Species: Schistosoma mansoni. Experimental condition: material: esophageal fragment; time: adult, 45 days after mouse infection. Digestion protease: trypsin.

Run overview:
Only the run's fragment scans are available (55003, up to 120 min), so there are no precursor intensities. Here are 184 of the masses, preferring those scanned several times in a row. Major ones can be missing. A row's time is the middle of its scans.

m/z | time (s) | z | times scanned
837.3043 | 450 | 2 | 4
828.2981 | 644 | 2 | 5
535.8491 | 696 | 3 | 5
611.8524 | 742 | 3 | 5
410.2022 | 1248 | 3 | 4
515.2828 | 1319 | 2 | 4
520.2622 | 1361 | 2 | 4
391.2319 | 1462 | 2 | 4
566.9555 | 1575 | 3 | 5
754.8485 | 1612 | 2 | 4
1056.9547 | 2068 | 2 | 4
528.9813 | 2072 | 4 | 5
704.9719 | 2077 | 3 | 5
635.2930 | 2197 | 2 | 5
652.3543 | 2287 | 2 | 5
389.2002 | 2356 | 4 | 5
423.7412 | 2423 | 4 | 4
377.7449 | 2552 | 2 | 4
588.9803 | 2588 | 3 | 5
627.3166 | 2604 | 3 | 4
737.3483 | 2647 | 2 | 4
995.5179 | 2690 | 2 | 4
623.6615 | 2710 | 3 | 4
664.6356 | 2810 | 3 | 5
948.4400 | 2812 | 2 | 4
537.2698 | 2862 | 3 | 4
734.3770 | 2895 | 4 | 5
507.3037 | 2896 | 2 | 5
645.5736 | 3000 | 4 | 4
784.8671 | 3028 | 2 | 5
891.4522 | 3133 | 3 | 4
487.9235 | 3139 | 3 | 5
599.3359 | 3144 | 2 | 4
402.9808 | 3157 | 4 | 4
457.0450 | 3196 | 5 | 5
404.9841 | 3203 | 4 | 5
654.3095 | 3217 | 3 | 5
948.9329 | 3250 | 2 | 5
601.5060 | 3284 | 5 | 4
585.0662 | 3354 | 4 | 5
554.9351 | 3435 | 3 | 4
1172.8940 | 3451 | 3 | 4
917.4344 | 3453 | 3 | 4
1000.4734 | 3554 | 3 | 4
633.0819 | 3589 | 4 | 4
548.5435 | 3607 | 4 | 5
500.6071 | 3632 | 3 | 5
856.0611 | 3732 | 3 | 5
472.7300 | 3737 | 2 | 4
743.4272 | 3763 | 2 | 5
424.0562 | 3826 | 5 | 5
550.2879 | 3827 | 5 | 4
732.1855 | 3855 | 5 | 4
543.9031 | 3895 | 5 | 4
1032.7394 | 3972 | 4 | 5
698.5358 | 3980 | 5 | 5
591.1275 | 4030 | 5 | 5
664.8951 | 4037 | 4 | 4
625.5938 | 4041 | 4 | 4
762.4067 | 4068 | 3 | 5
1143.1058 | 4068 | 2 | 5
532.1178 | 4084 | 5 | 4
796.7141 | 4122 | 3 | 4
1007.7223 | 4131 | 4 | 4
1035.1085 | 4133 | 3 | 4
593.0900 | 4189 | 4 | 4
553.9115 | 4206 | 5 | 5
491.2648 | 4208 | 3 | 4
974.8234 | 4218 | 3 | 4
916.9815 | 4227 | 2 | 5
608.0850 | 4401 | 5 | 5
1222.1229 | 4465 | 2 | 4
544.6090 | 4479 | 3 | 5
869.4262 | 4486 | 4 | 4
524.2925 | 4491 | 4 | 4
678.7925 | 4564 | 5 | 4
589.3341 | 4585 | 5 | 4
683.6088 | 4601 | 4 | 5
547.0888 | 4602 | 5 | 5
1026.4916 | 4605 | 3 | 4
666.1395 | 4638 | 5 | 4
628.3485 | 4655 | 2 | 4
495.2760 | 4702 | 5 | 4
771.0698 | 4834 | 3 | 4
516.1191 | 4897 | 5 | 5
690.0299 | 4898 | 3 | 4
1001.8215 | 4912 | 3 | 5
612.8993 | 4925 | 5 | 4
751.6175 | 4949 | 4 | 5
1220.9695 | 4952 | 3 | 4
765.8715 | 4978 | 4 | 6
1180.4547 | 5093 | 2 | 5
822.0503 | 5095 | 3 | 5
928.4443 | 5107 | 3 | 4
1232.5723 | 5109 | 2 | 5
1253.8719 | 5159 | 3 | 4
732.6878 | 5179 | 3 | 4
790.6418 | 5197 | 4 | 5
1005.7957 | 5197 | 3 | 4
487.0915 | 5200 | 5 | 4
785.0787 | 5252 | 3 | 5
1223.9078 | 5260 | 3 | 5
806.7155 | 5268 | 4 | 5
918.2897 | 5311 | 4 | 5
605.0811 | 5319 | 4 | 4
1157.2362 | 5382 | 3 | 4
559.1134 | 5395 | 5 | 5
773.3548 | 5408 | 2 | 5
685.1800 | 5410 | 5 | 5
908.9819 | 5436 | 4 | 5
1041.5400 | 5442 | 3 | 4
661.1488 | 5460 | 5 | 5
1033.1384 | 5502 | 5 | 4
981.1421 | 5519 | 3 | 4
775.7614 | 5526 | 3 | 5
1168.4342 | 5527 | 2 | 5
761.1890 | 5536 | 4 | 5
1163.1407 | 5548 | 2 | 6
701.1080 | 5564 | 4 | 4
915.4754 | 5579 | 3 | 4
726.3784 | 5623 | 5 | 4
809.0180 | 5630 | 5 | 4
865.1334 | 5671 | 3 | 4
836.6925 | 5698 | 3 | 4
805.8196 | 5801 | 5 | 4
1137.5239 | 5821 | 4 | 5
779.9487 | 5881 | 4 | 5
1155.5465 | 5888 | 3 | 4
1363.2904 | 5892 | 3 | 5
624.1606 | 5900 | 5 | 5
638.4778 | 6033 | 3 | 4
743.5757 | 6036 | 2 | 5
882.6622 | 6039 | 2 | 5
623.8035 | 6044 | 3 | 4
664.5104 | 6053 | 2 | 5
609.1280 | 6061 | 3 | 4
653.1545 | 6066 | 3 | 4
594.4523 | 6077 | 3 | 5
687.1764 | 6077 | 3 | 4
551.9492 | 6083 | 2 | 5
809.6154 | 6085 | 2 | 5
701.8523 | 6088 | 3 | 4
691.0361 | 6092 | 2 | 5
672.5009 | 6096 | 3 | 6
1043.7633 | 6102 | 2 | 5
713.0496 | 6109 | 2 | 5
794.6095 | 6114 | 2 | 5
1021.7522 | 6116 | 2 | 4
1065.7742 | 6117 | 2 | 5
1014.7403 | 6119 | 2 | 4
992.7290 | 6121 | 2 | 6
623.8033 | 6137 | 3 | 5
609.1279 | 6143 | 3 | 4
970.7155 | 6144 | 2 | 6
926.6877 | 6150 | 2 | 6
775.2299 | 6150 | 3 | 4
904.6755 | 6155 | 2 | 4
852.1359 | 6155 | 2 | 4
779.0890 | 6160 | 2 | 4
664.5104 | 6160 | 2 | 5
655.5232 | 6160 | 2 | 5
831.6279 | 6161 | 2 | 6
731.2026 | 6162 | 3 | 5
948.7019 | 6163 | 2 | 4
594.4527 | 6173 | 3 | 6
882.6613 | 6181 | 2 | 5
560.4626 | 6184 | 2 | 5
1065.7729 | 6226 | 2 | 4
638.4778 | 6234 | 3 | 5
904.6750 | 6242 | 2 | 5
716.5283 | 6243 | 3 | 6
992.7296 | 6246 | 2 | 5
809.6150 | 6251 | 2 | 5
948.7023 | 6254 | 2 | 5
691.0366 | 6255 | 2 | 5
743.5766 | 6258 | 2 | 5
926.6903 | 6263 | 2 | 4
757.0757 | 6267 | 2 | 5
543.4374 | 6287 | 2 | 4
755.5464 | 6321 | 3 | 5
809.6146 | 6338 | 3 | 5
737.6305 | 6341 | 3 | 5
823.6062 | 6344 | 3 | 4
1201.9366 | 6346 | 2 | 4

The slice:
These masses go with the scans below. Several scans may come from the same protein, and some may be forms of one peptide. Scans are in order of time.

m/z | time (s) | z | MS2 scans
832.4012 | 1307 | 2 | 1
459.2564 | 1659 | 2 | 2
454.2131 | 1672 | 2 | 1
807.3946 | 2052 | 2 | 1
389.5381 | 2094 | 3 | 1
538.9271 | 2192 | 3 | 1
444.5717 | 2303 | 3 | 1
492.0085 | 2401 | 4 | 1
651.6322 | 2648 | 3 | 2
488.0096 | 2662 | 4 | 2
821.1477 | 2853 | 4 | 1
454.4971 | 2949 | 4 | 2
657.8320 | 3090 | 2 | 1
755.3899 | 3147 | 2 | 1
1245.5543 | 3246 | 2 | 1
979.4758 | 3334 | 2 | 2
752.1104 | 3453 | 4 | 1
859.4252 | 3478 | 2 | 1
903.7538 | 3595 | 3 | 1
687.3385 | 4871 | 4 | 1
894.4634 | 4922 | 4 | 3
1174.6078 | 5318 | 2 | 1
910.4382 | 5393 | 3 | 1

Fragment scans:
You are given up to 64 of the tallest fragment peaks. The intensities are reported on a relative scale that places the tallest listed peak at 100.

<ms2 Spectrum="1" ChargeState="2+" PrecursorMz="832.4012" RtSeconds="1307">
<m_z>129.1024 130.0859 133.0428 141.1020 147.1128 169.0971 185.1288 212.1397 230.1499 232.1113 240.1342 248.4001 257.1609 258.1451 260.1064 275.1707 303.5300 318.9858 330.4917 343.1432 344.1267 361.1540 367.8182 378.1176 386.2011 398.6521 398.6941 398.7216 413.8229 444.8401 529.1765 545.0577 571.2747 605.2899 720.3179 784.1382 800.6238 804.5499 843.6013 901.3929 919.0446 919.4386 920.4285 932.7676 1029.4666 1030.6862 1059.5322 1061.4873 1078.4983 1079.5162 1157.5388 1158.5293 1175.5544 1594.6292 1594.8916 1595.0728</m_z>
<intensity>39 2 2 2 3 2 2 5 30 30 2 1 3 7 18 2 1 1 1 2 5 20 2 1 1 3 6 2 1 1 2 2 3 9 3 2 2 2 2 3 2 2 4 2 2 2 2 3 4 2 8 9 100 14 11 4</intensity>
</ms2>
Annotation: 147.1128 = y1 +K; 275.1707 = y2 +Q; 605.2899 = y5 +NSE; 720.3179 = y6 +D; 920.4285 = y8 +SL; 1078.4983 = y10 +GT; 1175.5544 = y11 +P; 260.1064 = b2 +C(+57.02)V; 361.1540 = b3 +T; 129.1024 = y1-H2O; 130.0859 = y1-NH3; 257.1609 = y2-H2O; 258.1451 = y2-NH3; 386.2011 = y3-H2O; 1061.4873 = y10-NH3; 1157.5388 = y11-H2O; 1158.5293 = y11-NH3; 343.1432 = b3-H2O; 133.0428 = a1; 232.1113 = a2; 212.1397 = int. TK-H2O; 230.1499 = int. TK; 571.2747 = int. PGTSLD
Putative IDs:
* C(+57.02)VTKPGTSLDNSEQK: firm, 99%
Source protein: Mitochondrial import inner membrane translocase subunit (G4VKK3)

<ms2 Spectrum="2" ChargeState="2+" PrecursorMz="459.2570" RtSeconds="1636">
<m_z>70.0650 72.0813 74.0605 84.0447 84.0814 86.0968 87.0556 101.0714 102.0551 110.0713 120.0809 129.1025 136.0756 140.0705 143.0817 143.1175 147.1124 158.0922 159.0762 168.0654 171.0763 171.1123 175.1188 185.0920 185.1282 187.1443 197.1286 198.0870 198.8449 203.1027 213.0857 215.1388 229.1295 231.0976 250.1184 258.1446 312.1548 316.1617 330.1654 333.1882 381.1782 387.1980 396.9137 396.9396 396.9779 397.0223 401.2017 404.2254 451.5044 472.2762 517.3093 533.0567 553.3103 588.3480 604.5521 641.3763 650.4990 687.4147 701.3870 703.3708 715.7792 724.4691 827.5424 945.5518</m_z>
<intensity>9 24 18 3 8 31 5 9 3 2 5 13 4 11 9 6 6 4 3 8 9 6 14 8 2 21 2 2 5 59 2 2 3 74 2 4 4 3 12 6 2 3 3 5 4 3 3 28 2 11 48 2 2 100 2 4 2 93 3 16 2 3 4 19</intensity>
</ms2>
Annotation: 175.1188 = y1 +R; 333.1882 = y3 +SA; 404.2254 = y4 +A; 517.3093 = y5 +L; 588.3480 = y6 +A; 687.4147 = y7 +V; 231.0976 = b2 +TE; 330.1654 = b3 +V; 401.2017 = b4 +A; 158.0922 = y1-NH3; 229.1295 = y2-NH3; 316.1617 = y3-NH3; 387.1980 = y4-NH3; 213.0857 = b2-H2O; 312.1548 = b3-H2O; 74.0605 = a1; 203.1027 = a2; 143.1175 = int. VA-CO; 159.0762 = int. AS; 171.1123 = int. VA; 185.1282 = int. AL; 72.0813 = V immonium; 84.0447 = E-H2O immonium; 86.0968 = L/I immonium; 102.0551 = E immonium
Putative IDs:
* TEVALASAR: firm, 99%
Source protein: Mitochondrial import inner membrane translocase subunit (G4VKK3)

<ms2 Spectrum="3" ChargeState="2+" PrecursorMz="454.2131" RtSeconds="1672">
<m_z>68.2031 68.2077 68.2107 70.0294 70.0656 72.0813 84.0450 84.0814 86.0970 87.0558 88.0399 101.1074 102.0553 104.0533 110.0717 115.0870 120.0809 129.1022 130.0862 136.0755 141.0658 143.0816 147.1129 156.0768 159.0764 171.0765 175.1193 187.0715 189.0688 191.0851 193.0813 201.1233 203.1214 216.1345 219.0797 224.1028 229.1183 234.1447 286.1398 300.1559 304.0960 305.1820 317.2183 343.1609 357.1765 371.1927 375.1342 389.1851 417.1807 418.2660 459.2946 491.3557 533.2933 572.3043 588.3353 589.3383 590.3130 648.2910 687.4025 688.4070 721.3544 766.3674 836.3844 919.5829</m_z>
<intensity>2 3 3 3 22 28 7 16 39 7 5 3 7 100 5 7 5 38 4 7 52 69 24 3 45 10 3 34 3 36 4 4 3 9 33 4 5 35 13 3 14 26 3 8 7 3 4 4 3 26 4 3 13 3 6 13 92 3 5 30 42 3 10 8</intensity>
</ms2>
Annotation: 147.1129 = y1 +K; 234.1447 = y2 +S; 305.1820 = y3 +A; 418.2660 = y4 +L; 533.2933 = y5 +D; 590.3130 = y6 +G; 721.3544 = y7 +M; 836.3844 = y8 +D; 187.0715 = b2 +AD; 375.1342 = b4 +MG; 129.1022 = y1-H2O; 130.0862 = y1-NH3; 216.1345 = y2-H2O; 201.1233 = y4-NH3++; 572.3043 = y6-H2O; 159.0764 = a2; 189.0688 = int. MG; 229.1183 = int. DL; 286.1398 = int. GDL; 300.1559 = int. DLA; 304.0960 = int. DMG; 357.1765 = int. GDLA; 417.1807 = int. MGDL; 84.0814 = K-NH3 immonium; 86.0970 = L/I immonium; 88.0399 = D immonium; 101.1074 = K immonium; 104.0533 = M immonium
Putative IDs:
* ADMGDLASK: firm, 99%
Source protein: Aconitate hydratase, mitochondrial (A0A3Q0KGR3)
Likely interfering peptide: SMVEAAAVK, charge 2, m/z 453.24; its peaks: 219.0797 = b2; 317.2183 = y3; 459.2946 = y5; 588.3353 = y6; 687.4025 = y7

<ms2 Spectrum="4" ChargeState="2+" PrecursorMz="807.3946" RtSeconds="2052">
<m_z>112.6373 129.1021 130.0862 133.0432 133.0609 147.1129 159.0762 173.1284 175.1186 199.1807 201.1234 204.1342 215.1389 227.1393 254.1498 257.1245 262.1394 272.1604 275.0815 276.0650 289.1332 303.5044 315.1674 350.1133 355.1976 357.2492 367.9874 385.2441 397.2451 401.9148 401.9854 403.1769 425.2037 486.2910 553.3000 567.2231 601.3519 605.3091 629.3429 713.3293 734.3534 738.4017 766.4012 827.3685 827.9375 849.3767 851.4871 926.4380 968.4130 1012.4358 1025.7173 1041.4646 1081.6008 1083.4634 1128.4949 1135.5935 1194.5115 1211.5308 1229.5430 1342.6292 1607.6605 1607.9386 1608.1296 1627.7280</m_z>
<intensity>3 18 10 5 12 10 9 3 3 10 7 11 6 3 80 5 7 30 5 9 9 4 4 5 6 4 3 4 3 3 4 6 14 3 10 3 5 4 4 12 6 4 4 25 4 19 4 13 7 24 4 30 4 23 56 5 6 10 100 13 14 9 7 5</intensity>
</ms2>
Annotation: 147.1129 = y1 +K; 262.1394 = y2 +D; 425.2037 = y3 +Y; 553.3000 = y4 +K; 713.3293 = y5 +C(+57.02); 827.3685 = y6 +N; 926.4380 = y7 +V; 1041.4646 = y8 +D; 1128.4949 = y9 +S; 1229.5430 = y10 +T; 1342.6292 = y11 +L; 159.0762 = b2 +AS; 272.1604 = b3 +L; 385.2441 = b4 +L; 486.2910 = b5 +T; 129.1021 = y1-H2O; 130.0862 = y1-NH3; 1211.5308 = y10-H2O; 254.1498 = b3-H2O; 357.2492 = a4; 173.1284 = int. SL-CO; 201.1234 = int. SL; 215.1389 = int. LT; 275.0815 = int. NC(+57.02); 289.1332 = int. C(+57.02)K; 403.1769 = int. NC(+57.02)K; 567.2231 = int. C(+57.02)KYD; 133.0432 = C(cam) immonium
Putative IDs:
* ASLLTSDVNC(+57.02)KYDK: firm, 99%
Source protein: Aconitate hydratase, mitochondrial (A0A3Q0KGR3)
Likely interfering peptide: DC(+57.02)QQAYDEC(+57.02)LQGK, charge 2, m/z 807.83; its peaks: 204.1342 = y2; 276.0650 = b2; 605.3091 = y5; 734.3534 = y6; 849.3767 = y7; 1012.4358 = y8

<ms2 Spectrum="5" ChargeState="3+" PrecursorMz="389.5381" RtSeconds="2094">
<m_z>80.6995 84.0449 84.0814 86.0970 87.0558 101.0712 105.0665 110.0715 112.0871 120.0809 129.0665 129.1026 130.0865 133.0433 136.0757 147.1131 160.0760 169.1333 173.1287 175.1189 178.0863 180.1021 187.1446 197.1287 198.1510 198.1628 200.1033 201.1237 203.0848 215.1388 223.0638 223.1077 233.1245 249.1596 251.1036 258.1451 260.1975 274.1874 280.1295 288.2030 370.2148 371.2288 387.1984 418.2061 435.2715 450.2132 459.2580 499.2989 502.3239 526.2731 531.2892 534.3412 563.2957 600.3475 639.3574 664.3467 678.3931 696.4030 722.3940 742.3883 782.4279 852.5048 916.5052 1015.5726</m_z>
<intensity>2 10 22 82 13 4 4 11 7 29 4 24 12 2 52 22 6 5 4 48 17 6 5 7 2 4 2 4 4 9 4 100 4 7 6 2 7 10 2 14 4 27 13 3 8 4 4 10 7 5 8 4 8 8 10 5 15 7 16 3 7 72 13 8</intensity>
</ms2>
Annotation: 175.1189 = y1 +R; 387.1984 = y3 +PD; 916.5052 = y7; 251.1036 = b2 +SY; 526.2731 = y4-NH3; 639.3574 = y5-NH3; 852.5048 = y7-CH4SO; 1015.5726 = y8-CH4SO; 531.2892 = y8-H2O++; 223.1077 = a2; 86.0970 = L/I immonium; 112.0871 = R-NH3 immonium; 136.0757 = Y immonium
Putative IDs:
* SYLM(+15.99)LRPDR: fair, 75%
Source protein: Aconitate hydratase, mitochondrial (A0A3Q0KGR3), if the peptide is right

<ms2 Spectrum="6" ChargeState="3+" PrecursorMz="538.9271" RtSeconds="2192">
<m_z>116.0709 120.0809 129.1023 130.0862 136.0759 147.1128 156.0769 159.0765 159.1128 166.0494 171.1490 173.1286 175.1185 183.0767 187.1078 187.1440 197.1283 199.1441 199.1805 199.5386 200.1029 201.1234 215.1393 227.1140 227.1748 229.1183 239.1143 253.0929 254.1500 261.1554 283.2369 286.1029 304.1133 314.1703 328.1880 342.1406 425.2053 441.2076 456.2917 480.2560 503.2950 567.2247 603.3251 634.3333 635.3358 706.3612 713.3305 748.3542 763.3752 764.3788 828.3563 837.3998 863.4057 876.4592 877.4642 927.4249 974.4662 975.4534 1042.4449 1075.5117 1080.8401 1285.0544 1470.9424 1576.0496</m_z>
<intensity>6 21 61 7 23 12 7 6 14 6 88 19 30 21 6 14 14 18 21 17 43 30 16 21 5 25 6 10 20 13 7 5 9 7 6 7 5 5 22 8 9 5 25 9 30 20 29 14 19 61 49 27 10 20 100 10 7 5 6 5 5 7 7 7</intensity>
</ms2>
Relative to scan 4, this peptide measures about 0.98 Da heavier. The peaks in common include that scan's b2, y1, y3 and y5. Shifted by that mass: scan 4's y6 to 828.3563, y7 to 927.4249, y8 to 1042.4449.
Annotation: 147.1128 = y1 +K; 425.2053 = y3 +YD; 713.3305 = y5 +C(+57.02)K; 828.3563 = y6 +N(+0.98); 927.4249 = y7 +V; 1042.4449 = y8 +D; 159.0765 = b2 +AS; 129.1023 = y1-H2O; 130.0862 = y1-NH3; 254.1500 = b3-H2O; 136.0759 = Y immonium
Putative IDs:
* ASLLTSDVN(+0.98)C(+57.02)KYDK: firm, 99%
Source protein: Aconitate hydratase, mitochondrial (A0A3Q0KGR3)

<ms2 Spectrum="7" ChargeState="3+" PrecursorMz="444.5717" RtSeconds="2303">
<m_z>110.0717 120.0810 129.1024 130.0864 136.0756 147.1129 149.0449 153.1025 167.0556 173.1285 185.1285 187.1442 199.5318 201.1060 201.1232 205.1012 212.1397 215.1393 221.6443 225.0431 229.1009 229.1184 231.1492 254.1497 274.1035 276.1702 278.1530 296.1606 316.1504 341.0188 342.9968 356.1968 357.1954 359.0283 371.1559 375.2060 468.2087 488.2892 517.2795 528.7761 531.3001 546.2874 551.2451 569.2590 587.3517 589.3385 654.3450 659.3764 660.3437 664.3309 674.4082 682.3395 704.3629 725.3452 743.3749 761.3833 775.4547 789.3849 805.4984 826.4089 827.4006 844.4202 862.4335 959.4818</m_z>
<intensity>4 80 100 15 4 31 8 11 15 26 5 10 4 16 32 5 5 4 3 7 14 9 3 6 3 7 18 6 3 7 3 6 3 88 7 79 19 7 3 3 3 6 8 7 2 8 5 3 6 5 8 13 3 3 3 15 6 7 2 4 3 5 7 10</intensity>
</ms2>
Annotation: 147.1129 = y1 +K; 278.1530 = y2 +M; 375.2060 = y3 +P; 488.2892 = y4 +L; 589.3385 = y5 +T; 704.3629 = y6 +D; 761.3833 = y7 +G; 862.4335 = y8 +T; 959.4818 = y9 +P; 528.7761 = y10++ +P; 276.1702 = b2 +FK; 743.3749 = b7; 844.4202 = b8 +T; 129.1024 = y1-H2O; 130.0864 = y1-NH3; 357.1954 = y3-H2O; 356.1968 = b3-NH3; 826.4089 = b8-H2O; 827.4006 = b8-NH3; 274.1035 = int. TGD; 296.1606 = int. PPT; 371.1559 = int. PTGD; 468.2087 = int. PPTGD; 569.2590 = int. PPTGDT; 120.0810 = F immonium
Putative IDs:
* FKPPTGDTLPMK: firm, 99%
Source protein: Aconitate hydratase, mitochondrial (A0A3Q0KGR3)

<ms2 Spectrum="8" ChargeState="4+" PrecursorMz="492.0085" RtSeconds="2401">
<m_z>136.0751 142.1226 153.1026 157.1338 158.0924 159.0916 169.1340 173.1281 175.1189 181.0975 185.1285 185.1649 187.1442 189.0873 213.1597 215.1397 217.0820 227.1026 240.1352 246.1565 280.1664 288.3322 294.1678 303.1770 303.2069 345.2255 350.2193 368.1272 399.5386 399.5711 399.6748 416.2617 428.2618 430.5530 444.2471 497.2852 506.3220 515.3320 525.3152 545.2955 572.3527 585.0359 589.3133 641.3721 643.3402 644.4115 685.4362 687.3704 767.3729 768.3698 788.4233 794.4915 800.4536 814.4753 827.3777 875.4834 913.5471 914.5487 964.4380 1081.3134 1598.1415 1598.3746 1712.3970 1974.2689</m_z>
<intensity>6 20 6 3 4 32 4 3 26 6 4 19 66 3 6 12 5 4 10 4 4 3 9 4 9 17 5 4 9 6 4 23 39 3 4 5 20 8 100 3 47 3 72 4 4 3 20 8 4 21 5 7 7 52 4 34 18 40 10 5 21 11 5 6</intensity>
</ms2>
Annotation: 175.1189 = y1 +R; 246.1565 = y2 +A; 345.2255 = y3 +V; 589.3133 = y5 +PM(+15.99); 213.1597 = b2 +VL; 350.2193 = b3 +H; 506.3220 = b4 +R; 875.4834 = b8; 158.0924 = y1-NH3; 428.2618 = y4-CH4SO; 525.3152 = y5-CH4SO; 185.1649 = a2; 159.0916 = W immonium
Putative IDs:
* VLHRPSGQWDTVPM(+15.99)VAR: firm, 99%
Source protein: Aconitate hydratase, mitochondrial (A0A3Q0KGR3)

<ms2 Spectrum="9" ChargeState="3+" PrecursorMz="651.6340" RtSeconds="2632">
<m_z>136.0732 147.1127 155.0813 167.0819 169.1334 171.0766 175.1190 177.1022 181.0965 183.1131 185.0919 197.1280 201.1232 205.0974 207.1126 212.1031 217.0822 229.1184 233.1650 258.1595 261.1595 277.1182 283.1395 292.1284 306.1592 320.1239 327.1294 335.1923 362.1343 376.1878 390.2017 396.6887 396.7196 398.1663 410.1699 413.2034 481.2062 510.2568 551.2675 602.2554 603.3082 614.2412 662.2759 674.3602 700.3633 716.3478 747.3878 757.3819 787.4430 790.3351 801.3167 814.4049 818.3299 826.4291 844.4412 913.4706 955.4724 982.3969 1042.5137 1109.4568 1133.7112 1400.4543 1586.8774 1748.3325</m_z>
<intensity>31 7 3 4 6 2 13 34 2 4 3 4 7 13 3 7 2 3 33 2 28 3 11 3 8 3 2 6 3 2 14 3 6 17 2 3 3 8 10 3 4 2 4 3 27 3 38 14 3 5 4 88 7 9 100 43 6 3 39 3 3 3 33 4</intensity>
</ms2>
Annotation: 147.1127 = y1 +K; 335.1923 = y3 +TS; 551.2675 = y5 +TD; 747.3878 = y7 +PV; 844.4412 = y8 +P; 205.0974 = b2 +GF; 320.1239 = b3 +D; 602.2554 = b6 +PGQ; 818.3299 = b8 +DT; 1109.4568 = b10 +YQ; 826.4291 = y8-H2O; 955.4724 = y9-NH3; 177.1022 = a2; 292.1284 = a3; 790.3351 = a8; 283.1395 = int. PGQ; 398.1663 = int. DPGQ; 413.2034 = int. PVTD; 510.2568 = int. PPVTD; 662.2759 = int. PGQDTY; 136.0732 = Y immonium
Putative IDs:
* GFDPGQDTYQPPVTDTSK: firm, 99%
Source protein: Aconitate hydratase, mitochondrial (A0A3Q0KGR3)
Likely interfering peptide: LFEVGGPPETTR, charge 2, m/z 651.84; its peaks: 175.1190 = y1; 261.1595 = b2; 390.2017 = b3; 603.3082 = y5; 700.3633 = b7; 757.3819 = y7; 814.4049 = y8; 913.4706 = y9; 1042.5137 = y10

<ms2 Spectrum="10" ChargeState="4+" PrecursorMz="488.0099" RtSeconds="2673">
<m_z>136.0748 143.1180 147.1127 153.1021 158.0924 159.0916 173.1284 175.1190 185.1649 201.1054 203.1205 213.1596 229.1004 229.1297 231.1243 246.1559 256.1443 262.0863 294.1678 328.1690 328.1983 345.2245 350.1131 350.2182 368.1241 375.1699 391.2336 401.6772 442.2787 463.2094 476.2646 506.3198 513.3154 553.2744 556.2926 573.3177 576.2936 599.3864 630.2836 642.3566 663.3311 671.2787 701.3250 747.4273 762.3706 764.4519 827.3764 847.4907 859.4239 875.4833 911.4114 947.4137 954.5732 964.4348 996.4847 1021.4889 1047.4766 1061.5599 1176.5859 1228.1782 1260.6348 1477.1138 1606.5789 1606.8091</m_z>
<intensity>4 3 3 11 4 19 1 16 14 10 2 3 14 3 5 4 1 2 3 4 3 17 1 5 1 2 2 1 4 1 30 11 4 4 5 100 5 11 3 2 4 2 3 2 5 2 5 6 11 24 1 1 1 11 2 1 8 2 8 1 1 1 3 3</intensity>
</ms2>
Against scan 8, this peptide measures about 15.99 Da lighter. The peaks in common include that scan's b2, b3, b4, b8, y1, y2 and y3. Shifted by that mass: that scan's y5 to 573.3177.
Annotation: 175.1190 = y1 +R; 246.1559 = y2 +A; 345.2245 = y3 +V; 476.2646 = y4 +M; 573.3177 = y5 +P; 213.1596 = b2 +VL; 350.2182 = b3 +H; 506.3198 = b4 +R; 747.4273 = b7 +PSG; 875.4833 = b8 +Q; 1061.5599 = b9 +W; 1176.5859 = b10 +D; 158.0924 = y1-NH3; 229.1297 = y2-NH3; 328.1983 = y3-NH3; 556.2926 = y5-NH3; 185.1649 = a2; 847.4907 = a8; 201.1054 = int. PM-CO; 229.1004 = int. PM; 294.1678 = int. HR; 328.1690 = int. VPM; 671.2787 = int. PSGQWD; 159.0916 = W immonium
Putative IDs:
* VLHRPSGQWDTVPMVAR: firm, 99%
Source protein: Aconitate hydratase, mitochondrial (A0A3Q0KGR3)

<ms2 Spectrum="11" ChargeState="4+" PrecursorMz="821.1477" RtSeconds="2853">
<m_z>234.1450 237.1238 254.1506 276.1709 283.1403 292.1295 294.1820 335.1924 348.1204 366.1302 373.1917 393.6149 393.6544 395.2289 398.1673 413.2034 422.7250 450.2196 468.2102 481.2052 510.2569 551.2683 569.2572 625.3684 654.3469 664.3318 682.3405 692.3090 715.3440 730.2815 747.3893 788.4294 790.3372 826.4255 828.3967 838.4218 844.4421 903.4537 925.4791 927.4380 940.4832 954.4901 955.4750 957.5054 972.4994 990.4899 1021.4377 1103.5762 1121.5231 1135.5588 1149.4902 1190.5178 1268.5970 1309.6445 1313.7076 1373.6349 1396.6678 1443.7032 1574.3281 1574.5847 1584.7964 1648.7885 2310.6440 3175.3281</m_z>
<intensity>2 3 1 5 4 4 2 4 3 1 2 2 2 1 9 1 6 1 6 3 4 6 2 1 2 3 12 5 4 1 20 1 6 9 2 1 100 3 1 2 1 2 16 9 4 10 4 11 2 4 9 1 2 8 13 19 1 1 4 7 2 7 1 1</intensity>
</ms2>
Compared with scan 9, this peptide measures about 1328.68 Da heavier. The peaks in common include scan 9's y3, y5, y7 and y8.
Annotation: 234.1450 = y2 +SK; 335.1924 = y3 +T; 450.2196 = y4 +D; 551.2683 = y5 +T; 747.3893 = y7 +PV; 844.4421 = y8 +P; 422.7250 = y8++; 972.4994 = y9 +Q; 1135.5588 = y10 +Y; 276.1709 = b2 +FK; 957.5054 = b9; 954.4901 = y9-H2O; 955.4750 = y9-NH3; 940.4832 = b9-NH3; 283.1403 = int. PGQ; 292.1295 = int. YQ; 294.1820 = int. PPV; 373.1917 = int. PM(+15.99)K; 395.2289 = int. PPVT; 398.1673 = int. DPGQ; 413.2034 = int. PVTD; 468.2102 = int. PPTGD; 510.2569 = int. PPVTD; 569.2572 = int. PPTGDT; 692.3090 = int. PM(+15.99)KGFD
Putative IDs:
* FKPPTGDTLPM(+15.99)KGFDPGQDTYQPPVTDTSK: good, 90%
Source protein: Aconitate hydratase, mitochondrial (A0A3Q0KGR3)

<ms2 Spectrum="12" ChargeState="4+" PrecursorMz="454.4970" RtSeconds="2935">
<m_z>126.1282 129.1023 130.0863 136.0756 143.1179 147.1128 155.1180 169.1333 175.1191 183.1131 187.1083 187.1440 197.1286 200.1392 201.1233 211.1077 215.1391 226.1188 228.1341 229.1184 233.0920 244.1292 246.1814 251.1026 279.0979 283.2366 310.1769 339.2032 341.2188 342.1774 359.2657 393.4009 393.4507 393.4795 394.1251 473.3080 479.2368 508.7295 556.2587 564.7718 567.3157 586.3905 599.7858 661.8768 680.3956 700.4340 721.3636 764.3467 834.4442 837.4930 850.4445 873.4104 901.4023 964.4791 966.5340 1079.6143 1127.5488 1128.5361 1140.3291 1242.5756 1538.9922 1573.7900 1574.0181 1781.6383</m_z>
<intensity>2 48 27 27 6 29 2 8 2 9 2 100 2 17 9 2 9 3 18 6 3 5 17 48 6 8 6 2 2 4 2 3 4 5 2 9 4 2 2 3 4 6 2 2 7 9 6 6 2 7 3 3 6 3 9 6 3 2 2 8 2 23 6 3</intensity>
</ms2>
Annotation: 147.1128 = y1 +K; 246.1814 = y2 +V; 359.2657 = y3 +I; 473.3080 = y4 +N; 586.3905 = y5 +L; 700.4340 = y6 +N; 837.4930 = y7 +H; 966.5340 = y8 +E; 1079.6143 = y9 +L; 661.8768 = y11++ +DK; 215.1391 = b2 +TL; 129.1023 = y1-H2O; 130.0863 = y1-NH3; 197.1286 = b2-H2O; 187.1440 = a2; 200.1392 = int. NL-CO; 201.1233 = int. LD-CO; 228.1341 = int. NL; 229.1184 = int. LD; 244.1292 = int. DK; 251.1026 = int. DY-CO; 279.0979 = int. DY; 341.2188 = int. LNI; 342.1774 = int. NLN; 394.1251 = int. DYD; 479.2368 = int. HNLN; 136.0756 = Y immonium
Putative IDs:
* TLDYDKLEHNLNIVK: firm, 99%
Source protein: Aconitate hydratase, mitochondrial (A0A3Q0KGR3)

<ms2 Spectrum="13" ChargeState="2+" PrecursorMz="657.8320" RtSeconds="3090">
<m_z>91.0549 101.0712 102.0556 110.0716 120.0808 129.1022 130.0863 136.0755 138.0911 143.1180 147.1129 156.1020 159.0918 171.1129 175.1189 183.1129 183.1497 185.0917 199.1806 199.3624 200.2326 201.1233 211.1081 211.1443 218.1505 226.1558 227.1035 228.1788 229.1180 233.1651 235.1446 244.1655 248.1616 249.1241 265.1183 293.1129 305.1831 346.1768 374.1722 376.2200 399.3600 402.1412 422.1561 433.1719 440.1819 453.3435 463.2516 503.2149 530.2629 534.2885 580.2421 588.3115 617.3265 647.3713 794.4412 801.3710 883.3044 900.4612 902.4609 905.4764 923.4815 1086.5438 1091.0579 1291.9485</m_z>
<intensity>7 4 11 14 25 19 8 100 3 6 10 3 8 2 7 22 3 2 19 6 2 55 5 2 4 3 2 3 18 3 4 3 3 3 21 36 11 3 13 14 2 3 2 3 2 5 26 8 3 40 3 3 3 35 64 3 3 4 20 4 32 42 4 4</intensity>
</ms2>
Annotation: 147.1129 = y1 +K; 218.1505 = y2 +A; 305.1831 = y3 +S; 376.2200 = y4 +A; 463.2516 = y5 +S; 534.2885 = y6 +A; 647.3713 = y7 +L; 794.4412 = y8 +F; 923.4815 = y9 +E; 1086.5438 = y10 +Y; 229.1180 = b2 +EV; 129.1022 = y1-H2O; 130.0863 = y1-NH3; 905.4764 = y9-H2O; 211.1081 = b2-H2O; 374.1722 = b3-H2O; 503.2149 = b4-H2O; 102.0556 = a1; 201.1233 = a2; 265.1183 = int. YE-CO; 293.1129 = int. YE; 440.1819 = int. YEF; 120.0808 = F immonium; 136.0755 = Y immonium
Putative IDs:
* EVYEFLASASAK: firm, 99%
Source protein: Aconitate hydratase, mitochondrial (A0A3Q0KGR3)

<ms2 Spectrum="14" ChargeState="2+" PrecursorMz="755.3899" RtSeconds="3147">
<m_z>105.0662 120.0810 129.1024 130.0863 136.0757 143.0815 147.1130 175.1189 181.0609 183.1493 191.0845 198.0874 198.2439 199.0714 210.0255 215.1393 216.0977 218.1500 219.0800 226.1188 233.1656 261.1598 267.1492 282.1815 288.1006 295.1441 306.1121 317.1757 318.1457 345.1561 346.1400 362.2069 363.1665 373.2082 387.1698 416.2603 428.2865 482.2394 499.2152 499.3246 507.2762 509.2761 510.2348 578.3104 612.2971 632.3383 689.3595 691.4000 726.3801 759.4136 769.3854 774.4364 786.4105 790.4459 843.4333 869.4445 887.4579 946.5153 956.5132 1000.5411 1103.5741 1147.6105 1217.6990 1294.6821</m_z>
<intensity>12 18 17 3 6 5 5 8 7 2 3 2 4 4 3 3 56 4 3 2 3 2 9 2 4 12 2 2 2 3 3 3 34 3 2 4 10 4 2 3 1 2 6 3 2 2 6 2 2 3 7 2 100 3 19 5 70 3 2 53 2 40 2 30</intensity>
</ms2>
Annotation: 175.1189 = y1 +R; 416.2603 = y3 +QI; 632.3383 = y5 +SE; 689.3595 = y6 +G; 786.4105 = y7 +P; 887.4579 = y8 +T; 1000.5411 = y9 +I; 1147.6105 = y10 +F; 1294.6821 = y11 +F; 216.0977 = b2 +SQ; 363.1665 = b3 +F; 510.2348 = b4 +F; 769.3854 = y7-NH3; 869.4445 = y8-H2O; 198.0874 = b2-H2O; 199.0714 = b2-NH3; 345.1561 = b3-H2O; 346.1400 = b3-NH3; 482.2394 = a4; 215.1393 = int. IT; 233.1656 = int. FI-CO; 261.1598 = int. FI; 267.1492 = int. FF-CO; 295.1441 = int. FF; 362.2069 = int. FIT; 499.2152 = int. PGSEQ; 509.2761 = int. FFIT; 612.2971 = int. PGSEQI; 120.0810 = F immonium
Putative IDs:
* SQFFITPGSEQIR: firm, 99%
Source protein: Aconitate hydratase, mitochondrial (A0A3Q0KGR3)

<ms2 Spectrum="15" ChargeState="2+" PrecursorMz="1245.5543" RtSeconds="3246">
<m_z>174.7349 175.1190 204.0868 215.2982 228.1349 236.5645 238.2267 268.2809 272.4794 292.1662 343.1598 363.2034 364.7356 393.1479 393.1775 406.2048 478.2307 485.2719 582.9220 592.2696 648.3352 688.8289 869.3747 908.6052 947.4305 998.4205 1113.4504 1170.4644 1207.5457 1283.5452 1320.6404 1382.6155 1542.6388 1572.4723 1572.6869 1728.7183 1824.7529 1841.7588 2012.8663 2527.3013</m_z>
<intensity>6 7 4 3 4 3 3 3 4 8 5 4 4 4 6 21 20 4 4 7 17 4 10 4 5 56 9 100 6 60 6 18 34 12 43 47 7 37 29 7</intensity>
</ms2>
Annotation: 175.1190 = y1 +R; 406.2048 = y4 +GSS; 592.2696 = y6 +GE; 869.3747 = y8 +NY; 998.4205 = y9 +E; 1113.4504 = y10 +D; 1170.4644 = y11 +G; 1283.5452 = y12 +I; 1382.6155 = y13 +V; 1542.6388 = y14 +C(+57.02); 1728.7183 = y15 +W; 2012.8663 = y18 +GIN; 292.1662 = b2 +YK; 363.2034 = b3 +A; 478.2307 = b4 +D; 648.3352 = b6 +GI; 1207.5457 = b10; 1320.6404 = b11 +I; 1824.7529 = y16-H2O; 228.1349 = int. IN
Putative IDs:
* YKADGINWC(+57.02)VIGDENYGEGSSR: firm, 99%
Source protein: Aconitate hydratase, mitochondrial (A0A3Q0KGR3)

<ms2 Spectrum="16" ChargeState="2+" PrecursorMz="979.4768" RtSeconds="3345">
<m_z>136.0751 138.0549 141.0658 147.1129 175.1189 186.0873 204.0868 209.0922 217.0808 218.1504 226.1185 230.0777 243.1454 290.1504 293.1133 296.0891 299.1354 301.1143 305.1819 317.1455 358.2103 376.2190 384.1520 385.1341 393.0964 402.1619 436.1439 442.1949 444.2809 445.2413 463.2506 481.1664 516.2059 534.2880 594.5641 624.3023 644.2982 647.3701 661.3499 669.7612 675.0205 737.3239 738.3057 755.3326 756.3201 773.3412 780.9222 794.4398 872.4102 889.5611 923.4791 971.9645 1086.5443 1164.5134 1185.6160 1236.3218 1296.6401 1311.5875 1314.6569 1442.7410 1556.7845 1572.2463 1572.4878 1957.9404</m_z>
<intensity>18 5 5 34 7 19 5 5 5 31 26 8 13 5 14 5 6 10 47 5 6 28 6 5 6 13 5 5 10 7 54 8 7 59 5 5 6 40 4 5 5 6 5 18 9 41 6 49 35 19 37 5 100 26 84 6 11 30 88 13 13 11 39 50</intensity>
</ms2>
Against scan 13, the neutral mass is about 643.29 Da heavier. Recurring here: that scan's y3, y4, y5, y6, y7, y8, y9 and y10. Shifted by that mass: scan 13's b2 to 872.4102 (b8 here).
Annotation: 147.1129 = y1 +K; 218.1504 = y2 +A; 305.1819 = y3 +S; 376.2190 = y4 +A; 463.2506 = y5 +S; 534.2880 = y6 +A; 647.3701 = y7 +L; 794.4398 = y8 +F; 923.4791 = y9 +E; 1086.5443 = y10 +Y; 1185.6160 = y11 +V; 1314.6569 = y12 +E; 1442.7410 = y13 +K; 1556.7845 = y14 +N; 186.0873 = b2 +AN; 301.1143 = b3 +D; 402.1619 = b4 +T; 516.2059 = b5 +N; 644.2982 = b6 +K; 773.3412 = b7 +E; 872.4102 = b8 +V; 1164.5134 = b10 +YE; 1311.5875 = b11 +F; 358.2103 = y4-H2O; 445.2413 = y5-H2O; 1296.6401 = y12-H2O; 384.1520 = b4-H2O; 385.1341 = b4-NH3; 755.3326 = b7-H2O; 756.3201 = b7-NH3; 1957.9404 = parent; 217.0808 = int. DT; 230.0777 = int. ND; 243.1454 = int. NK; 293.1133 = int. YE; 317.1455 = int. ASAS; 136.0751 = Y immonium
Putative IDs:
* ANDTNKEVYEFLASASAK: firm, 99%
Source protein: Aconitate hydratase, mitochondrial (A0A3Q0KGR3)

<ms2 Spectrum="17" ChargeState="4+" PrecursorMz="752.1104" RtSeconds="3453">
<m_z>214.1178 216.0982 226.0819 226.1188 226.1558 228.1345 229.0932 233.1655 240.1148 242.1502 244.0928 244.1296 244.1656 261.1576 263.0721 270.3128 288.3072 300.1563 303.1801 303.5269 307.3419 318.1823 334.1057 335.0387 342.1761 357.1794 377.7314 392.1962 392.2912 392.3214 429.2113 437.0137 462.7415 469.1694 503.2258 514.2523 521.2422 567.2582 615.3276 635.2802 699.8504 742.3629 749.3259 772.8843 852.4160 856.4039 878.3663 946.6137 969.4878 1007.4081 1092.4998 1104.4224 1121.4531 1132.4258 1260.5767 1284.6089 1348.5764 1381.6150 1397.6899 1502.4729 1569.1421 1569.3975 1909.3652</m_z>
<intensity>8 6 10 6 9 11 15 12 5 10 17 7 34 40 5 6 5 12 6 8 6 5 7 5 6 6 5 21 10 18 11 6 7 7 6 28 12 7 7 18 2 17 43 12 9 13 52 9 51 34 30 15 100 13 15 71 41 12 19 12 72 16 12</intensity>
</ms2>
Annotation: 261.1576 = y2 +NK; 392.1962 = y3 +M; 521.2422 = y4 +E; 635.2802 = y5 +N; 749.3259 = y6 +N; 878.3663 = y7 +E; 1007.4081 = y8 +E; 1121.4531 = y9 +N; 1348.5764 = y12 +GAV; 514.2523 = b4; 742.3629 = b6 +LD; 856.4039 = b7 +N; 969.4878 = b8 +I; 1284.6089 = b11 +SNN; 1397.6899 = b12 +L; 772.8843 = b13++ +F; 244.1296 = y2-NH3; 503.2258 = y4-H2O; 1104.4224 = y9-NH3; 214.1178 = int. VN; 216.0982 = int. NE-CO; 226.0819 = int. NE-H2O; 228.1345 = int. NI; 229.0932 = int. NN; 242.1502 = int. IGA; 244.0928 = int. NE; 318.1823 = int. FIG; 342.1761 = int. NNL; 429.2113 = int. NISN
Putative IDs:
* YRGHLDNISNNLFIGAVNEENNEMNK: firm, 99%
Source protein: Aconitate hydratase, mitochondrial (A0A3Q0KGR3)

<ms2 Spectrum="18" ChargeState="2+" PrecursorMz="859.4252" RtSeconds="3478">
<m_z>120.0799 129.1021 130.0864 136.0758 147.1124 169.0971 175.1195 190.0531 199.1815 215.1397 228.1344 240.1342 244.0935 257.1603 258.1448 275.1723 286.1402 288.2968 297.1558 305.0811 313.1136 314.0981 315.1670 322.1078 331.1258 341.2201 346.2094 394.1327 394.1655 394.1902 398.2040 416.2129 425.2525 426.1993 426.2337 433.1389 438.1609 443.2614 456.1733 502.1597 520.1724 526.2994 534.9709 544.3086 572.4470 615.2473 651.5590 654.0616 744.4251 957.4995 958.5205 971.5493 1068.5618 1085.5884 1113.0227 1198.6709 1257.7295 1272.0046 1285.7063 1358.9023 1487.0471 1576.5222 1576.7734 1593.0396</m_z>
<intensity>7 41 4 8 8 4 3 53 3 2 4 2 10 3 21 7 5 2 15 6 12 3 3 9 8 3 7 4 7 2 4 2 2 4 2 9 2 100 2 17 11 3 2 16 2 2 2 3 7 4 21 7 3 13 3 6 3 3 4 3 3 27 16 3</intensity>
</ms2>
Annotation: 147.1124 = y1 +K; 275.1723 = y2 +Q; 346.2094 = y3 +A; 443.2614 = y4 +P; 544.3086 = y5 +T; 744.4251 = y7 +SL; 971.5493 = y9 +LN; 1085.5884 = y10 +N; 1198.6709 = y11 +L; 1285.7063 = y12 +S; 190.0531 = b1 +(+42.01)-M(+15.99); 305.0811 = b2 +D; 433.1389 = b3 +Q; 520.1724 = b4 +S; 129.1021 = y1-H2O; 130.0864 = y1-NH3; 257.1603 = y2-H2O; 258.1448 = y2-NH3; 425.2525 = y4-H2O; 426.2337 = y4-NH3; 526.2994 = y5-H2O; 1068.5618 = y10-NH3; 456.1733 = b4-CH4SO; 502.1597 = b4-H2O; 615.2473 = b5-H2O; 169.0971 = int. PA; 215.1397 = int. LT; 228.1344 = int. LN; 244.0935 = int. DQ; 297.1558 = int. PAQ; 313.1136 = int. DQS-H2O; 315.1670 = int. SLN; 331.1258 = int. DQS; 341.2201 = int. LNL; 398.2040 = int. TPAQ; 416.2129 = int. NSLT
Putative IDs:
* (+42.01)-M(+15.99)DQSLNLNSLTPAQK: firm, 99%
Source protein: Mitochondrial import inner membrane translocase subunit (G4VKK3)

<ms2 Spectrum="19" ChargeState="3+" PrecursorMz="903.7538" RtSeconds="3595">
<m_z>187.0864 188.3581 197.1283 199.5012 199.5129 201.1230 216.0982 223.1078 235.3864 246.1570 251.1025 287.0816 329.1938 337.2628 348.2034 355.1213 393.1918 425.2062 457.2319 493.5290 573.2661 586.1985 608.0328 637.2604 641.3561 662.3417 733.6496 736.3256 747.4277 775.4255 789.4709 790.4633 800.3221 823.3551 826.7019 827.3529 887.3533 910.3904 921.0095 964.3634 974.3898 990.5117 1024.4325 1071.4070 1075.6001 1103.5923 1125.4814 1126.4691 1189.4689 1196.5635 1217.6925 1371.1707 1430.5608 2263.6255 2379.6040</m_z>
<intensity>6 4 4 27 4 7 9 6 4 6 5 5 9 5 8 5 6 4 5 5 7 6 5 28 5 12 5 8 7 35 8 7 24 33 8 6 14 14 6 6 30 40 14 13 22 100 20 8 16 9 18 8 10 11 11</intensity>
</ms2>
Annotation: 246.1570 = y2 +AR; 393.1918 = y3 +M(+15.99); 637.2604 = y5 +ED; 800.3221 = y6 +Y; 887.3533 = y7 +S; 974.3898 = y8 +S; 1189.4689 = y10 +TN; 662.3417 = b6; 775.4255 = b7 +I; 990.5117 = b10 +SAG; 1103.5923 = b11 +L; 329.1938 = y3-CH4SO; 573.2661 = y5-CH4SO; 736.3256 = y6-CH4SO; 823.3551 = y7-CH4SO; 910.3904 = y8-CH4SO; 1024.4325 = y9-CH4SO; 1071.4070 = y9-NH3; 1125.4814 = y10-CH4SO; 747.4277 = a7; 1075.6001 = a11; 201.1230 = int. IS; 216.0982 = int. TN; 223.1078 = int. SY-CO; 251.1025 = int. SY; 348.2034 = int. PLH
Putative IDs:
* AGWPLHISAGLIGSC(+57.02)TNSSYEDM(+15.99)AR: good, 90%
Source protein: Aconitate hydratase, mitochondrial (A0A3Q0KGR3)

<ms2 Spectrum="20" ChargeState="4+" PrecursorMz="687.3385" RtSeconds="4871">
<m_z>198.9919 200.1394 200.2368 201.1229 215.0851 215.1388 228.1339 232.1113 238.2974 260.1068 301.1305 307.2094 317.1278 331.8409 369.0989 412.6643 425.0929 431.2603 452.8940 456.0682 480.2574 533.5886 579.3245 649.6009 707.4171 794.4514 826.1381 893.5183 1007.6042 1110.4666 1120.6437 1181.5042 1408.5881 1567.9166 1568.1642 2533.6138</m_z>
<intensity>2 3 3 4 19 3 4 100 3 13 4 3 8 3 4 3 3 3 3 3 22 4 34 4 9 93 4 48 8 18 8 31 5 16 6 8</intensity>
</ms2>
Annotation: 480.2574 = y4; 579.3245 = y5 +V; 707.4171 = y6 +K; 794.4514 = y7 +S; 893.5183 = y8 +V; 1120.6437 = y10 +NL; 260.1068 = b2 +C(+57.02)V; 317.1278 = b3 +G; 232.1113 = a2; 200.1394 = int. NL-CO; 228.1339 = int. NL; 301.1305 = int. WN
Putative IDs:
* C(+57.02)VGLC(+57.02)MDRYVDAWNLVSKVFASR: good, 90%
Source protein: Mitochondrial import inner membrane translocase subunit (G4VKK3)

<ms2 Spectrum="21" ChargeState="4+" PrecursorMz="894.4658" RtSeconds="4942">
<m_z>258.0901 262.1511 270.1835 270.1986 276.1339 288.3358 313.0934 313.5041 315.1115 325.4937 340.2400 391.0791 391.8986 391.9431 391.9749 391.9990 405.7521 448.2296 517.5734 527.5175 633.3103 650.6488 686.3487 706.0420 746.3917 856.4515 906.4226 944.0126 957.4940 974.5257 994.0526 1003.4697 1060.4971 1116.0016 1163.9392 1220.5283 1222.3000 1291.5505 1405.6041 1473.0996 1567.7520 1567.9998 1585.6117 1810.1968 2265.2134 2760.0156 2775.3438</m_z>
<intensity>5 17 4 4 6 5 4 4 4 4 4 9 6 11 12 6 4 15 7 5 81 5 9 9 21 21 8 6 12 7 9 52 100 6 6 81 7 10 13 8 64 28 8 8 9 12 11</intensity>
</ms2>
Annotation: 262.1511 = y2 +SR; 448.2296 = y3 +W; 633.3103 = y5 +GQ; 746.3917 = y6 +I; 906.4226 = y7 +C(+57.02); 1003.4697 = y8 +P; 1060.4971 = y9 +G; 1220.5283 = y10 +C(+57.02); 1291.5505 = y11 +A; 1405.6041 = y12 +N; 686.3487 = b6; 856.4515 = b8 +GI; 957.4940 = b9 +T; 944.0126 = b18++; 258.0901 = int. PC(+57.02); 276.1339 = int. FQ; 315.1115 = int. C(+57.02)GP
Putative IDs:
* ATIERDGITKIFQSIGGVVLANAC(+57.02)GPC(+57.02)IGQWSR: good, 90%
Source protein: Aconitate hydratase, mitochondrial (A0A3Q0KGR3)

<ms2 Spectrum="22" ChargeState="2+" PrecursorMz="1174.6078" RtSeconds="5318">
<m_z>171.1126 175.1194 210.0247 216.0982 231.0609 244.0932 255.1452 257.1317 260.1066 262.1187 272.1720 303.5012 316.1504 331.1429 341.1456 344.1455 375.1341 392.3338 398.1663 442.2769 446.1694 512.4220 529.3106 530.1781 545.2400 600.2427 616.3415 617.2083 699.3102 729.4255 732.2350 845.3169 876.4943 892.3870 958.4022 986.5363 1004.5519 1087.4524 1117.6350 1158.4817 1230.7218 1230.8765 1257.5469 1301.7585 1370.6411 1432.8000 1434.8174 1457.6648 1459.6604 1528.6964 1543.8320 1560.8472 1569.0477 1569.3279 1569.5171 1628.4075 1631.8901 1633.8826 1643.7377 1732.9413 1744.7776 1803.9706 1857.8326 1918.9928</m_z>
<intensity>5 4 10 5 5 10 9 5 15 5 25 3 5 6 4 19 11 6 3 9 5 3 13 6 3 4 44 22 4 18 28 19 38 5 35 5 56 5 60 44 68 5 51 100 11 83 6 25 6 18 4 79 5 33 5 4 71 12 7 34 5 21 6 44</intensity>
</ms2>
Annotation: 175.1194 = y1 +R; 272.1720 = y2 +P; 442.2769 = y4 +GL; 529.3106 = y5 +S; 616.3415 = y6 +S; 729.4255 = y7 +I; 876.4943 = y8 +F; 1004.5519 = y9 +Q; 1117.6350 = y10 +L; 1230.7218 = y11 +L; 1301.7585 = y12 +A; 1432.8000 = y13 +M; 1560.8472 = y14 +Q; 1631.8901 = y15 +A; 1732.9413 = y16 +T; 1803.9706 = y17 +A; 1918.9928 = y18 +D; 171.1126 = b2 +VA; 545.2400 = b5 +MQD; 255.1452 = y2-NH3; 986.5363 = y9-H2O; 1543.8320 = y14-NH3; 699.3102 = b7-H2O; 216.0982 = int. QD-CO; 244.0932 = int. QD; 260.1066 = int. MQ; 331.1429 = int. AMQ; 375.1341 = int. MQD; 446.1694 = int. AMQD
Putative IDs:
* VAMQDATAQMALLQFISSGLPR: firm, 99%
Source protein: Aconitate hydratase, mitochondrial (A0A3Q0KGR3)

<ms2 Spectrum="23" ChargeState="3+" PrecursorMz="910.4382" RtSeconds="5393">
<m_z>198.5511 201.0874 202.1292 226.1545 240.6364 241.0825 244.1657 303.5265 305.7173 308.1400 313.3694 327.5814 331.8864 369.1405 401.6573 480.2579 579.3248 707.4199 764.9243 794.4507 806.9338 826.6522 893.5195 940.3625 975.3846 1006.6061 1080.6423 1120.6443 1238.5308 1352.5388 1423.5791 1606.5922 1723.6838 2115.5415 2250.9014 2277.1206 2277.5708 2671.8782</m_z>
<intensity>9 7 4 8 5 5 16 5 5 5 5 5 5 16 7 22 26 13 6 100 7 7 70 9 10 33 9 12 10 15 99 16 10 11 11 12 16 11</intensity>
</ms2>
Annotation: 480.2579 = y4; 579.3248 = y5 +V; 707.4199 = y6 +K; 794.4507 = y7 +S; 893.5195 = y8 +V; 1006.6061 = y9 +L; 1120.6443 = y10 +N; 975.3846 = b8; 1352.5388 = b11 +YVD; 1423.5791 = b12 +A
Putative IDs:
* C(+39.99)VGLC(+57.02)MDRYVDAWNLVSKVFASR: speculative, 35%
Source protein: Mitochondrial import inner membrane translocase subunit (G4VKK3), if the peptide is right

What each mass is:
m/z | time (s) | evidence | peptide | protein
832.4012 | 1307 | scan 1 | C(+57.02)VTKPGTSLDNSEQK | Mitochondrial import inner membrane translocase subunit (G4VKK3)
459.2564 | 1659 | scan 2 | TEVALASAR | Mitochondrial import inner membrane translocase subunit (G4VKK3)
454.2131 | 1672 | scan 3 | ADMGDLASK | Aconitate hydratase, mitochondrial (A0A3Q0KGR3)
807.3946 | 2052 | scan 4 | ASLLTSDVNC(+57.02)KYDK | Aconitate hydratase, mitochondrial (A0A3Q0KGR3)
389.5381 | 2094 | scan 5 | SYLM(+15.99)LRPDR (uncertain) | Aconitate hydratase, mitochondrial (A0A3Q0KGR3), if the peptide is right
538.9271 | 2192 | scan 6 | ASLLTSDVN(+0.98)C(+57.02)KYDK | Aconitate hydratase, mitochondrial (A0A3Q0KGR3)
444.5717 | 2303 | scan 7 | FKPPTGDTLPMK | Aconitate hydratase, mitochondrial (A0A3Q0KGR3)
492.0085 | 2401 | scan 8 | VLHRPSGQWDTVPM(+15.99)VAR | Aconitate hydratase, mitochondrial (A0A3Q0KGR3)
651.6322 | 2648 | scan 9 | GFDPGQDTYQPPVTDTSK | Aconitate hydratase, mitochondrial (A0A3Q0KGR3)
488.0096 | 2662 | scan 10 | VLHRPSGQWDTVPMVAR | Aconitate hydratase, mitochondrial (A0A3Q0KGR3)
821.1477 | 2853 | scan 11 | FKPPTGDTLPM(+15.99)KGFDPGQDTYQPPVTDTSK | Aconitate hydratase, mitochondrial (A0A3Q0KGR3)
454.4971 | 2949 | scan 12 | TLDYDKLEHNLNIVK | Aconitate hydratase, mitochondrial (A0A3Q0KGR3)
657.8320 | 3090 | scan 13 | EVYEFLASASAK | Aconitate hydratase, mitochondrial (A0A3Q0KGR3)
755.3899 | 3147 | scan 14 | SQFFITPGSEQIR | Aconitate hydratase, mitochondrial (A0A3Q0KGR3)
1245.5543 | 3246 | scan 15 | YKADGINWC(+57.02)VIGDENYGEGSSR | Aconitate hydratase, mitochondrial (A0A3Q0KGR3)
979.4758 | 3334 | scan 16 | ANDTNKEVYEFLASASAK | Aconitate hydratase, mitochondrial (A0A3Q0KGR3)
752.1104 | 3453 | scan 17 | YRGHLDNISNNLFIGAVNEENNEMNK | Aconitate hydratase, mitochondrial (A0A3Q0KGR3)
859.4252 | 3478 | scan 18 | (+42.01)-M(+15.99)DQSLNLNSLTPAQK | Mitochondrial import inner membrane translocase subunit (G4VKK3)
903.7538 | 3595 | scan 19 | AGWPLHISAGLIGSC(+57.02)TNSSYEDM(+15.99)AR | Aconitate hydratase, mitochondrial (A0A3Q0KGR3)
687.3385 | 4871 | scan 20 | C(+57.02)VGLC(+57.02)MDRYVDAWNLVSKVFASR | Mitochondrial import inner membrane translocase subunit (G4VKK3)
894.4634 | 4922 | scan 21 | ATIERDGITKIFQSIGGVVLANAC(+57.02)GPC(+57.02)IGQWSR | Aconitate hydratase, mitochondrial (A0A3Q0KGR3)
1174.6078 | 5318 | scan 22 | VAMQDATAQMALLQFISSGLPR | Aconitate hydratase, mitochondrial (A0A3Q0KGR3)
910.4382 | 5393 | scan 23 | C(+39.99)VGLC(+57.02)MDRYVDAWNLVSKVFASR (only a guess) | Mitochondrial import inner membrane translocase subunit (G4VKK3), if the peptide is right

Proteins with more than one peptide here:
- Scans 1, 2, 18 and 20: 4 peptides of Mitochondrial import inner membrane translocase subunit (G4VKK3). These scans cover residues 1-15, 24-32 and 46-83 of its 91 residues. Scan 23 may belong here too.
- Scans 3, 4, 6, 7, 8, 9, 10, 11, 12, 13, 14, 15, 16, 17, 19, 21 and 22: 15 peptides of Aconitate hydratase, mitochondrial (A0A3Q0KGR3). These scans cover residues 35-49, 89-110, 136-153, 306-314, 317-330, 365-389, 406-451, 518-547, 600-642 and 644-665 of its 777 residues. Scan 5 may belong here too.